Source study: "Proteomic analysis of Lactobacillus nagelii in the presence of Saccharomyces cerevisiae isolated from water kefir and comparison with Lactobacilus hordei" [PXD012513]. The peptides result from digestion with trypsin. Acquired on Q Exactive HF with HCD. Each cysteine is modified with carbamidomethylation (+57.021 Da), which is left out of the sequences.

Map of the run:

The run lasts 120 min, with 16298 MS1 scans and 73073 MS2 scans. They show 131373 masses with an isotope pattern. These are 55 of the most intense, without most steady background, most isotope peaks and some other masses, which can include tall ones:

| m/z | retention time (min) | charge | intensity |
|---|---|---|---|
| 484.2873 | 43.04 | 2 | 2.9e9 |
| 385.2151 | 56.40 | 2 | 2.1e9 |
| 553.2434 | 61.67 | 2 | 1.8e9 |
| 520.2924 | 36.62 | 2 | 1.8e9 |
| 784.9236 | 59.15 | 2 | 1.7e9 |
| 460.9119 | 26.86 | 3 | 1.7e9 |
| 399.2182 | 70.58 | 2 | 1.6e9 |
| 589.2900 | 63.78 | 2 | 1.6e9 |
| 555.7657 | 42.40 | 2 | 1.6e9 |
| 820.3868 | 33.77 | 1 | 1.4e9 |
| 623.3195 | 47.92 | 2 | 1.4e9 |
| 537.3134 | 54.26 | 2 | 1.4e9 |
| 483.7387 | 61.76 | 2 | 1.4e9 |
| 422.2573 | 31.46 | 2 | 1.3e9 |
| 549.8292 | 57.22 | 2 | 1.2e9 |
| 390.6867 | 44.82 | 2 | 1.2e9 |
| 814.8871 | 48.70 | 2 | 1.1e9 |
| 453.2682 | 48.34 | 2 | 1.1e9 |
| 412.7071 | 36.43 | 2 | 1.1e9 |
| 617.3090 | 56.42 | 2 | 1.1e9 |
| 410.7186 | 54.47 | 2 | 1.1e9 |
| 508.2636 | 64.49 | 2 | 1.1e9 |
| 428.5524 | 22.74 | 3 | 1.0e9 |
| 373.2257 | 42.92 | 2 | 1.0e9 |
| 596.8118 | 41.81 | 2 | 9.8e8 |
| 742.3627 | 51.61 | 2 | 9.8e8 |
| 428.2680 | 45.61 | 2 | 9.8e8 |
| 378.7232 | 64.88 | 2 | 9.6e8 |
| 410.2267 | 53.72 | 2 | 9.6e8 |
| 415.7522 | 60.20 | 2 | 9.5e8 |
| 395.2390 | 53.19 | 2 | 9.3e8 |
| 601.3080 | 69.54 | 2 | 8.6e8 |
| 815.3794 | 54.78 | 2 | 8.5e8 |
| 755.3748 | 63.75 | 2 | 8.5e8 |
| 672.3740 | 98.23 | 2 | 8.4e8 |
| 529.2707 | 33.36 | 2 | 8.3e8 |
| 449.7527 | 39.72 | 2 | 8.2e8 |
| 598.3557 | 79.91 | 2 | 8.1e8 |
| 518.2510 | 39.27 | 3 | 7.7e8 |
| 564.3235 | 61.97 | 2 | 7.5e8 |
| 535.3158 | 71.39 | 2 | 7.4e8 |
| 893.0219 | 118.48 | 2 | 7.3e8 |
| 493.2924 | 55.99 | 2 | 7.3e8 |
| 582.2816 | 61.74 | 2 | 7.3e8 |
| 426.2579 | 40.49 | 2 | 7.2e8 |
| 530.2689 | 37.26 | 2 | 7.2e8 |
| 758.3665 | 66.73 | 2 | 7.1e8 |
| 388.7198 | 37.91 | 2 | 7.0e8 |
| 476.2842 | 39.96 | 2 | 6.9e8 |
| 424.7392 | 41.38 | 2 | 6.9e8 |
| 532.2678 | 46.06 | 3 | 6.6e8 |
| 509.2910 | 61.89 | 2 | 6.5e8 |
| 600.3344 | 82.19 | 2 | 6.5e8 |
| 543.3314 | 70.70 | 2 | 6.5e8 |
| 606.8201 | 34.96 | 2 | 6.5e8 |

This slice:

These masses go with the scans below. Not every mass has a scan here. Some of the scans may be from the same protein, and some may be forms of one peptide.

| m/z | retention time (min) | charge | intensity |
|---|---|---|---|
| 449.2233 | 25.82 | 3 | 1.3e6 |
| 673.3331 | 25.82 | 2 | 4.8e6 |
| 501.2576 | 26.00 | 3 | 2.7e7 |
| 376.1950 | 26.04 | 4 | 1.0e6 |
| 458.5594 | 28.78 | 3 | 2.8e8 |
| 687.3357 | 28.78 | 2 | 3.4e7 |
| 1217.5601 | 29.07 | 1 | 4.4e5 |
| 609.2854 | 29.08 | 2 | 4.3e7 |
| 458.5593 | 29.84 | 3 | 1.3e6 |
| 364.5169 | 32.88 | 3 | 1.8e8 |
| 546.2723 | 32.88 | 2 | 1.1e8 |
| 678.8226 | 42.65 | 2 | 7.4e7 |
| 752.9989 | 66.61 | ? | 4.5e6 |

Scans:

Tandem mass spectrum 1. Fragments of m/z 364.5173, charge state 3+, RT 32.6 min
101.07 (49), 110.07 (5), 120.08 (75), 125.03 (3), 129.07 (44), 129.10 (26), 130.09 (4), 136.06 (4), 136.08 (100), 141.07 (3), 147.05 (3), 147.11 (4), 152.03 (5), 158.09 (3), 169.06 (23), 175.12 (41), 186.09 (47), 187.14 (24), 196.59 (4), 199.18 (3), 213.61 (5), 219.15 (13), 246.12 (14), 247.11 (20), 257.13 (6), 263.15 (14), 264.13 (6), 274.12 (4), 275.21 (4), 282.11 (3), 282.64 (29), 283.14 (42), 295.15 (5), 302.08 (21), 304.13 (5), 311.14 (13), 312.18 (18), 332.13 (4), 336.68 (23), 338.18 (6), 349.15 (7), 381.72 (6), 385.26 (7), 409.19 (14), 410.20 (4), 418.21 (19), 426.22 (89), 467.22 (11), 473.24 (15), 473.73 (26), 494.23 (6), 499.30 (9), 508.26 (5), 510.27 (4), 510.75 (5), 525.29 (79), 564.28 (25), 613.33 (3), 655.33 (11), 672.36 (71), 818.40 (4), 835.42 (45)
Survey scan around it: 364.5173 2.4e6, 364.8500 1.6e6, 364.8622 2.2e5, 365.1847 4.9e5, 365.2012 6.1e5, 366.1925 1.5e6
Labelled peaks: 175.12 y1 +R; 312.18 y2 +H; 426.22 y3 +N; 213.61 y3 2+; 525.29 y4 +V; 263.15 y4 2+; 672.36 y5 +F; 336.68 y5 2+; 835.42 y6 +Y; 418.21 y6 2+; 510.75 y8 2+ +GQ; 129.07 b2 +AG; 257.13 b3 +Q; 158.09 y1-NH3; 295.15 y2-NH3; 409.19 y3-NH3; 508.26 y4-NH3; 655.33 y5-NH3; 473.73 y7-NH3 2+; 101.07 a2; 186.09 internal GQ; 283.14 internal YF-CO; 311.14 internal YF; 349.15 internal GQY; 110.07 H immonium; 120.08 F immonium; 136.08 Y immonium
Putative peptide: AGQYFVNHR [very strong]
Protein: Small ribosomal subunit protein uS2 (rpsB, A0A3Q8CAP0, Liquorilactobacillus hordei)

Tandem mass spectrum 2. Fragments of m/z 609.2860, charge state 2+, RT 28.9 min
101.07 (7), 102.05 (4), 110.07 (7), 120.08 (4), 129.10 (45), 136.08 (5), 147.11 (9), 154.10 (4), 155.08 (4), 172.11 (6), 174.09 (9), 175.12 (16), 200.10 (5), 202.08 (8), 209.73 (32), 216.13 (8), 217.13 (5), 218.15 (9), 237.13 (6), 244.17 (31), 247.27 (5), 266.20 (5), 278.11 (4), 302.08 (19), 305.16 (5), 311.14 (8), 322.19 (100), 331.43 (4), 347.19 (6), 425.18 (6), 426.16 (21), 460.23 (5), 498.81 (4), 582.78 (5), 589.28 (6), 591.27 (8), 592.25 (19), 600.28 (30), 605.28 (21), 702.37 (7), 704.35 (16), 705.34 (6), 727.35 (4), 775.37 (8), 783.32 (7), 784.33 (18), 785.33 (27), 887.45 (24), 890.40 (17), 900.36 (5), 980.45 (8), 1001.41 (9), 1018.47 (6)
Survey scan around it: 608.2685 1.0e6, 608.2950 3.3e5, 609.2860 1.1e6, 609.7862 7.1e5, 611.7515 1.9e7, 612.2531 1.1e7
Labelled peaks: 147.11 y1 +K; 218.15 y2 +A; 347.19 y3 +E; 605.28 y5 +EE; 704.35 y6 +V; 775.37 y7 +A; 890.40 y8 +D; 1018.47 y9 +Q; 200.10 b2 +QA; 129.10 y1-H2O; 311.14 b3-NH3; 425.18 b4-H2O; 426.16 b4-NH3; 101.07 a1; 172.11 a2; 600.28 prec-H2O 2+; 102.05 E immonium
Putative peptide: QAQDAVEEEAK [very strong]
Protein: Small ribosomal subunit protein uS2 (rpsB, A0A3Q8CAP0, Liquorilactobacillus hordei)

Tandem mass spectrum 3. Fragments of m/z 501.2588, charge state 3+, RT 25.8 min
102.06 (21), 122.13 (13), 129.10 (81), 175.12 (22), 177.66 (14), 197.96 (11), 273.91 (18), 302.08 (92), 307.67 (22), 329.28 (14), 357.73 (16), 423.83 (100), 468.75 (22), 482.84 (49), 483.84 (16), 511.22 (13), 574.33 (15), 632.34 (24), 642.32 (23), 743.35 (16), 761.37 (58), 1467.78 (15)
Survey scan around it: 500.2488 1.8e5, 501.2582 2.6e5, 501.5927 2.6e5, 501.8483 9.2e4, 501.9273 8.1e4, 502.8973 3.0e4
Labelled peaks: 175.12 y1 +R; 632.34 y5; 761.37 y6 +E; 642.32 b6; 307.67 y5-H2O 2+; 743.35 y6-H2O; 102.06 E immonium
Putative peptide: KQAQDAVEEEAKR [strong]
Protein: Small ribosomal subunit protein uS2 (rpsB, A0A3Q8CAP0, Liquorilactobacillus hordei)

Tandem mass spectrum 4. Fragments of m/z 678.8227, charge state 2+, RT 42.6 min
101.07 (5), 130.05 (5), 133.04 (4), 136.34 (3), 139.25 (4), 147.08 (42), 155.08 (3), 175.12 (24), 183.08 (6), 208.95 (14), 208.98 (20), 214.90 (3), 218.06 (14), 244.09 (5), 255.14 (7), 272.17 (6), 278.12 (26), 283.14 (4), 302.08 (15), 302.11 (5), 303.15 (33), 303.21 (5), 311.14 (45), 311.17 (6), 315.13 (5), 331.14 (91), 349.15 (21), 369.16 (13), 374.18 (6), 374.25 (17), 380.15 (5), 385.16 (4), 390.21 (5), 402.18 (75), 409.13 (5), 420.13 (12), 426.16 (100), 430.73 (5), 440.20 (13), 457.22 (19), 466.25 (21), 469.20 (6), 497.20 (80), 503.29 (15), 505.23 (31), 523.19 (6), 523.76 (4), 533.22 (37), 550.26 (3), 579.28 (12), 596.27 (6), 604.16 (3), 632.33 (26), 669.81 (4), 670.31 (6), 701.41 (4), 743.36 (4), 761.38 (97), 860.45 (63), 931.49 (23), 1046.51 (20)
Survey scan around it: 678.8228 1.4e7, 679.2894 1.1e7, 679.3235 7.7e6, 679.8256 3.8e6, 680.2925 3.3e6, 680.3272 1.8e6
Compared with scan 3, the neutral mass is about 145.12 Da lighter. The peaks in common include scan 3's y1, y5 and y6. Moved by the same mass: that scan's b6 to 497.20 (b5 here).
Labelled peaks: 175.12 y1 +R; 303.21 y2 +K; 374.25 y3 +A; 503.29 y4 +E; 632.33 y5 +E; 761.38 y6 +E; 860.45 y7 +V; 430.73 y7 2+; 931.49 y8 +A; 466.25 y8 2+; 1046.51 y9 +D; 523.76 y9 2+; 183.08 b2 +[-17.0265]-QA; 311.14 b3 +Q; 426.16 b4 +D; 497.20 b5 +A; 596.27 b6 +V; 743.36 y6-H2O; 579.28 y10-NH3 2+; 409.13 b4-NH3; 155.08 a2; 283.14 a3; 469.20 a5; 669.81 prec-H2O 2+; 670.31 prec-NH3 2+; 244.09 internal QD; 315.13 internal AQD; 101.07 Q immonium
Putative peptide: [-17.0265]-QAQDAVEEEAKR [very strong]
Protein: Small ribosomal subunit protein uS2 (rpsB, A0A3Q8CAP0, Liquorilactobacillus hordei)

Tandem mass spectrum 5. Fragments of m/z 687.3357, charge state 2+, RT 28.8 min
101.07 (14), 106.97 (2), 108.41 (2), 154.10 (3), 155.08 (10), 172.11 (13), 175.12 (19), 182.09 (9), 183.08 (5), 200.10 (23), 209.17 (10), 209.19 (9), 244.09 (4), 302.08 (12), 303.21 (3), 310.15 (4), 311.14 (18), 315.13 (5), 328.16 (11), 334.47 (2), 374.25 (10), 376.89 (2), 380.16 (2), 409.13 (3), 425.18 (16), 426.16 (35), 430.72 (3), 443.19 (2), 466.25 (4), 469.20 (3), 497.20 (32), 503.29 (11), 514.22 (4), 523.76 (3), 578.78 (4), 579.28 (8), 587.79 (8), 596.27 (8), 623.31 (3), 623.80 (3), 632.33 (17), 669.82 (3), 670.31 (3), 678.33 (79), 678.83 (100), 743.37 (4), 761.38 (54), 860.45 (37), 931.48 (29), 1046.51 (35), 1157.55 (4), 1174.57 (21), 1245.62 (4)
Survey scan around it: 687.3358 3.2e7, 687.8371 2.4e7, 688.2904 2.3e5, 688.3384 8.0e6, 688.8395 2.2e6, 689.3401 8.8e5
Relative to scan 4, the neutral mass is about 17.03 Da heavier. Recurring here: scan 4's y5, y6, y7, y7 2+, y8, y8 2+, y9 and y9 2+. Moved by the same mass: that scan's b2 to 200.10, b3 to 328.16, b4 to 443.19, b5 to 514.22.
Labelled peaks: 175.12 y1 +R; 303.21 y2 +K; 374.25 y3 +A; 503.29 y4 +E; 632.33 y5 +E; 761.38 y6 +E; 860.45 y7 +V; 430.72 y7 2+; 931.48 y8 +A; 466.25 y8 2+; 1046.51 y9 +D; 523.76 y9 2+; 1174.57 y10 +Q; 587.79 y10 2+; 1245.62 y11 +A; 623.31 y11 2+; 200.10 b2 +QA; 328.16 b3 +Q; 443.19 b4 +D; 514.22 b5 +A; 743.37 y6-H2O; 1157.55 y10-NH3; 578.78 y10-H2O 2+; 579.28 y10-NH3 2+; 182.09 b2-H2O; 183.08 b2-NH3; 310.15 b3-H2O; 311.14 b3-NH3; 425.18 b4-H2O; 426.16 b4-NH3; 497.20 b5-NH3; 596.27 b6-NH3; 101.07 a1; 172.11 a2; 678.33 prec-H2O 2+; 678.83 prec-NH3 2+; 244.09 internal QD; 315.13 internal AQD
Putative peptide: QAQDAVEEEAKR [very strong]
Protein: Small ribosomal subunit protein uS2 (rpsB, A0A3Q8CAP0, Liquorilactobacillus hordei)

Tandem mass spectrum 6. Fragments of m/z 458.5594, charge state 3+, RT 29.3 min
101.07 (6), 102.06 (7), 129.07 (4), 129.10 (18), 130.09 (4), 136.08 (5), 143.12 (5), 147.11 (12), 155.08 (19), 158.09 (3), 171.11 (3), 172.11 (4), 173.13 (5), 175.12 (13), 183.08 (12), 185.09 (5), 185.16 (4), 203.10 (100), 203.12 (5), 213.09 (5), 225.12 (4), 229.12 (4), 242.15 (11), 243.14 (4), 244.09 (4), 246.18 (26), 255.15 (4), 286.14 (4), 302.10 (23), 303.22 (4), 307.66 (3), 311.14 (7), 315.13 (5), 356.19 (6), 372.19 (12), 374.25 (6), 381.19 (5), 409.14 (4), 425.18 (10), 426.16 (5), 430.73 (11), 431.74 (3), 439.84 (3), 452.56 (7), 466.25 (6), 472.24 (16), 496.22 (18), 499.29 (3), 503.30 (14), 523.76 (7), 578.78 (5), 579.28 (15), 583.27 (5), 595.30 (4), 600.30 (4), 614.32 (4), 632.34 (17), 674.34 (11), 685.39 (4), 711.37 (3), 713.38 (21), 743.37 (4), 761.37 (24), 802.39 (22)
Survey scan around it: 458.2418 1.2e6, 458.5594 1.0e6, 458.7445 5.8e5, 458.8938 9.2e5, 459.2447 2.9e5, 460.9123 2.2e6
The same neutral mass as scan 5, at another charge and at about the same time. The peaks in common include scan 5's y2, y3, y4, y5, y6, y7 2+, y8 2+ and y9 2+.
Labelled peaks: 175.12 y1 +R; 303.22 y2 +K; 374.25 y3 +A; 503.30 y4 +E; 632.34 y5 +E; 761.37 y6 +E; 381.19 y6 2+; 430.73 y7 2+ +V; 466.25 y8 2+ +A; 523.76 y9 2+ +D; 158.09 y1-NH3; 243.14 y4-H2O 2+; 307.66 y5-H2O 2+; 743.37 y6-H2O; 372.19 y6-H2O 2+; 578.78 y10-H2O 2+; 579.28 y10-NH3 2+; 183.08 b2-NH3; 311.14 b3-NH3; 425.18 b4-H2O; 426.16 b4-NH3; 496.22 b5-H2O; 101.07 a1; 172.11 a2; 452.56 prec-H2O 3+; 286.14 internal DAV; 315.13 internal AQD; 102.06 E immonium
Putative peptide: QAQDAVEEEAKR [very strong]
Protein: Small ribosomal subunit protein uS2 (rpsB, A0A3Q8CAP0, Liquorilactobacillus hordei)

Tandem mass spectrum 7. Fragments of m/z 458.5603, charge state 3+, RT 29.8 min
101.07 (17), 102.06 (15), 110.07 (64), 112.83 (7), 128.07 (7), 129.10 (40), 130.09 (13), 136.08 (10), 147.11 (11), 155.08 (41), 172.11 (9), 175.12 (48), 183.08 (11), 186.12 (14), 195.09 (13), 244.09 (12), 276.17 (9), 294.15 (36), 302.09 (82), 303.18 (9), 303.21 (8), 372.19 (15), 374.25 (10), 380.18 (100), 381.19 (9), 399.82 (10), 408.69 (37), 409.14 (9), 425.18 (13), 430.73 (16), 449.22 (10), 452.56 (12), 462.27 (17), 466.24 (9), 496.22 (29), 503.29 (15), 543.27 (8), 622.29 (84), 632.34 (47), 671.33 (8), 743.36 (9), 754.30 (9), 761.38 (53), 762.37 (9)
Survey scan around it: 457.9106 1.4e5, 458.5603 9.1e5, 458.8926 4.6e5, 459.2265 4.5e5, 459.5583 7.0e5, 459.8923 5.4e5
Same neutral mass as scan 5, in a different charge state. Recurring here: scan 5's y1, y2, y3, y4, y5, y6, y7 2+ and y8 2+.
Labelled peaks: 175.12 y1 +R; 303.21 y2 +K; 374.25 y3 +A; 503.29 y4 +E; 632.34 y5 +E; 761.38 y6 +E; 381.19 y6 2+; 430.73 y7 2+ +V; 466.24 y8 2+ +A; 743.36 y6-H2O; 372.19 y6-H2O 2+; 183.08 b2-NH3; 425.18 b4-H2O; 496.22 b5-H2O; 101.07 a1; 172.11 a2; 452.56 prec-H2O 3+; 102.06 E immonium
Putative peptide: QAQDAVEEEAKR [very strong]
Protein: Small ribosomal subunit protein uS2 (rpsB, A0A3Q8CAP0, Liquorilactobacillus hordei)

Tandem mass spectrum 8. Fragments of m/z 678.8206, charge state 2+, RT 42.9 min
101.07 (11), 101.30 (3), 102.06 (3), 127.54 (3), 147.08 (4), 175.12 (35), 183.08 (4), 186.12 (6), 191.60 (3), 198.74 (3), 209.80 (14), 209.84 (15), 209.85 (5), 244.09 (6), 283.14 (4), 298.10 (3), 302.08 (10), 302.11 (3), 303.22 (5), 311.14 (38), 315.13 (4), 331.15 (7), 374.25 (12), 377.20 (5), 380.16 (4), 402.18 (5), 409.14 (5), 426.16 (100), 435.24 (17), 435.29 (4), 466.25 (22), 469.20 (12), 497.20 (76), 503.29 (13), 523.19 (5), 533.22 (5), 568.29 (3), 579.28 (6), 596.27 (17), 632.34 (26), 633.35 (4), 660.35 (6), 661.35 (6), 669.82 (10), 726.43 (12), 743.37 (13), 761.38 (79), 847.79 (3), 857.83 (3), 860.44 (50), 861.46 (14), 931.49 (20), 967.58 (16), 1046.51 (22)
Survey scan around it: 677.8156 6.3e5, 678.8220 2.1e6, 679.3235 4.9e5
Same precursor as scan 4 and at about the same time. Shared peaks include scan 4's y3, y4, y5, y6, y7, y8, y8 2+ and y9.
Labelled peaks: 175.12 y1 +R; 303.22 y2 +K; 374.25 y3 +A; 503.29 y4 +E; 632.34 y5 +E; 761.38 y6 +E; 860.44 y7 +V; 931.49 y8 +A; 466.25 y8 2+; 1046.51 y9 +D; 183.08 b2 +[-17.0265]-QA; 311.14 b3 +Q; 426.16 b4 +D; 497.20 b5 +A; 596.27 b6 +V; 743.37 y6-H2O; 579.28 y10-NH3 2+; 409.14 b4-NH3; 283.14 a3; 469.20 a5; 669.82 prec-H2O 2+; 244.09 internal QD; 315.13 internal AQD; 101.07 Q immonium; 102.06 E immonium
Putative peptide: [-17.0265]-QAQDAVEEEAKR [very strong]
Protein: Small ribosomal subunit protein uS2 (rpsB, A0A3Q8CAP0, Liquorilactobacillus hordei)

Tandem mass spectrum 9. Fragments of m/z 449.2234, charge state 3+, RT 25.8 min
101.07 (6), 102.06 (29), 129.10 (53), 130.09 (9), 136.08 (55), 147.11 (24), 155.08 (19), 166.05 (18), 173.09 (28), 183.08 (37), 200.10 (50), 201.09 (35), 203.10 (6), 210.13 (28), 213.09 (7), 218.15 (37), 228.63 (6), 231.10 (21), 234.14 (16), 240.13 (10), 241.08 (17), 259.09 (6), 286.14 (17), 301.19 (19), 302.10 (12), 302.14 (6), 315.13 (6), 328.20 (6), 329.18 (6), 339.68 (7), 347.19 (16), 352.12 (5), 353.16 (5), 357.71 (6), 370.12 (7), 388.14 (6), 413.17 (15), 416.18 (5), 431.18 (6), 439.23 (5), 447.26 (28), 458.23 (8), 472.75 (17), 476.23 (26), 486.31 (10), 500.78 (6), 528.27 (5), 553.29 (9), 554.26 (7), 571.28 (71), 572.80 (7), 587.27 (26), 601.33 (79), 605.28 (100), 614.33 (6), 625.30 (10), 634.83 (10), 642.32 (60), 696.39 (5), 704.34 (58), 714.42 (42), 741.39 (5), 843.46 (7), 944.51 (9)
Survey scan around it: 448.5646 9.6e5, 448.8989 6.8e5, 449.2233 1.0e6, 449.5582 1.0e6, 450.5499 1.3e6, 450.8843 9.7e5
Relative to scan 2, the neutral mass is about 128.09 Da heavier. Recurring here: scan 2's y1, y2, y3, y5 and y6. Moved by the same mass: scan 2's b2 to 328.20 (b3 here).
Labelled peaks: 147.11 y1 +K; 218.15 y2 +A; 347.19 y3 +E; 476.23 y4 +E; 605.28 y5 +E; 704.34 y6 +V; 328.20 b3 +KQA; 228.63 b4 2+ +Q; 571.28 b5 +D; 286.14 b5 2+; 642.32 b6 +A; 741.39 b7 +V; 129.10 y1-H2O; 130.09 y1-NH3; 329.18 y3-H2O; 458.23 y4-H2O; 587.27 y5-H2O; 240.13 b2-NH3; 439.23 b4-NH3; 554.26 b5-NH3; 625.30 b6-NH3; 614.33 a6; 315.13 internal AQD; 101.07 Q immonium; 102.06 E immonium
Putative peptide: KQAQDAVEEEAK [very strong]
Protein: Small ribosomal subunit protein uS2 (rpsB, A0A3Q8CAP0, Liquorilactobacillus hordei)

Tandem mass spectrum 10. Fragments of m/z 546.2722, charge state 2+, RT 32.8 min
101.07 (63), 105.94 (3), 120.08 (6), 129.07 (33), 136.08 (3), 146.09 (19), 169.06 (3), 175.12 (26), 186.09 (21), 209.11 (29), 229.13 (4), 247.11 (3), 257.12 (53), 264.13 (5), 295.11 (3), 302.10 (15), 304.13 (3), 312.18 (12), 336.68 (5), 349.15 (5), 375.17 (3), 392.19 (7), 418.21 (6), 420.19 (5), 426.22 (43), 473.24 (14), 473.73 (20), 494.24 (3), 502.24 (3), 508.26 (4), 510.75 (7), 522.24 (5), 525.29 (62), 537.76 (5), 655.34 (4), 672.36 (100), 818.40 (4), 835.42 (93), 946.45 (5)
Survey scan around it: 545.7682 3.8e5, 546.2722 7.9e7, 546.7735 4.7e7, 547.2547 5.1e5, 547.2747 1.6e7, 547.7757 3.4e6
Same neutral mass as scan 1, at another charge and at about the same time. Shared peaks include scan 1's y2, y3, y4, y5, y5 2+, y6, y6 2+ and y8 2+.
Labelled peaks: 175.12 y1 +R; 312.18 y2 +H; 426.22 y3 +N; 525.29 y4 +V; 672.36 y5 +F; 336.68 y5 2+; 835.42 y6 +Y; 418.21 y6 2+; 510.75 y8 2+ +GQ; 129.07 b2 +AG; 257.12 b3 +Q; 420.19 b4 +Y; 508.26 y4-NH3; 655.34 y5-NH3; 818.40 y6-NH3; 946.45 y7-NH3; 473.73 y7-NH3 2+; 502.24 y8-NH3 2+; 101.07 a2; 229.13 a3; 392.19 a4; 537.76 prec-NH3 2+; 186.09 internal GQ; 349.15 internal GQY; 120.08 F immonium; 136.08 Y immonium
Putative peptide: AGQYFVNHR [very strong]
Protein: Small ribosomal subunit protein uS2 (rpsB, A0A3Q8CAP0, Liquorilactobacillus hordei)

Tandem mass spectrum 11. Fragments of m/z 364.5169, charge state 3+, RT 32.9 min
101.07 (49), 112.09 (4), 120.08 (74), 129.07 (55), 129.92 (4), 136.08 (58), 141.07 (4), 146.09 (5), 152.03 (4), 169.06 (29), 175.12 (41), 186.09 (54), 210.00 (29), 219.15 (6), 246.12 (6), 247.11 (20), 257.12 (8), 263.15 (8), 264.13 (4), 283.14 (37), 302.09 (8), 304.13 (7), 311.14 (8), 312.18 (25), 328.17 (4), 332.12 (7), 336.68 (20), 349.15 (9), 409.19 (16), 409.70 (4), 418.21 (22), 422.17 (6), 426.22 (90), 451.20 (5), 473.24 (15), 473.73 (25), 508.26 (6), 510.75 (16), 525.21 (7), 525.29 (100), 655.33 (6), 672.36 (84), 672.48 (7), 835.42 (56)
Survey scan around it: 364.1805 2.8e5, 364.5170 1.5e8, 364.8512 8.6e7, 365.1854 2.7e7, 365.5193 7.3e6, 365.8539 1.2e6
The same neutral mass as scan 10, at another charge and at about the same time. Recurring here: scan 10's y2, y3, y4, y5, y5 2+, y6, y6 2+ and y8 2+.
Labelled peaks: 175.12 y1 +R; 312.18 y2 +H; 426.22 y3 +N; 525.29 y4 +V; 263.15 y4 2+; 672.36 y5 +F; 336.68 y5 2+; 835.42 y6 +Y; 418.21 y6 2+; 510.75 y8 2+ +GQ; 129.07 b2 +AG; 257.12 b3 +Q; 409.19 y3-NH3; 508.26 y4-NH3; 655.33 y5-NH3; 409.70 y6-NH3 2+; 473.73 y7-NH3 2+; 101.07 a2; 186.09 internal GQ; 283.14 internal YF-CO; 311.14 internal YF; 349.15 internal GQY; 112.09 R-NH3 immonium; 120.08 F immonium; 136.08 Y immonium
Putative peptide: AGQYFVNHR [very strong]
Protein: Small ribosomal subunit protein uS2 (rpsB, A0A3Q8CAP0, Liquorilactobacillus hordei)

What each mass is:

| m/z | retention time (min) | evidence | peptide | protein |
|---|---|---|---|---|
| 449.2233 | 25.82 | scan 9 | KQAQDAVEEEAK | rpsB |
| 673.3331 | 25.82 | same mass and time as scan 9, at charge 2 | KQAQDAVEEEAK | rpsB |
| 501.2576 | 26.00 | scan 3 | KQAQDAVEEEAKR | rpsB |
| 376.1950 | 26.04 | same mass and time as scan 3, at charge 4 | KQAQDAVEEEAKR | rpsB |
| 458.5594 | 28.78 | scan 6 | QAQDAVEEEAKR | rpsB |
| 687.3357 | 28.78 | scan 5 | QAQDAVEEEAKR | rpsB |
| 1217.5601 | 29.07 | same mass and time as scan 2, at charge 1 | QAQDAVEEEAK | rpsB |
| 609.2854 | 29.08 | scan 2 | QAQDAVEEEAK | rpsB |
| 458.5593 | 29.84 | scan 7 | QAQDAVEEEAKR | rpsB |
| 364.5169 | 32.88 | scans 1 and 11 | AGQYFVNHR | rpsB |
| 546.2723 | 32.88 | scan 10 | AGQYFVNHR | rpsB |
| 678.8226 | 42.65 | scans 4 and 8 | [-17.0265]-QAQDAVEEEAKR | rpsB |
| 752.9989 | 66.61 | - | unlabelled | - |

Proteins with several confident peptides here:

- Scans 1, 2, 3, 4, 5, 6, 7, 8, 9, 10 and 11: 5 peptides of Small ribosomal subunit protein uS2 (rpsB, A0A3Q8CAP0, Liquorilactobacillus hordei). These scans cover residues 74-95 of its 264 residues.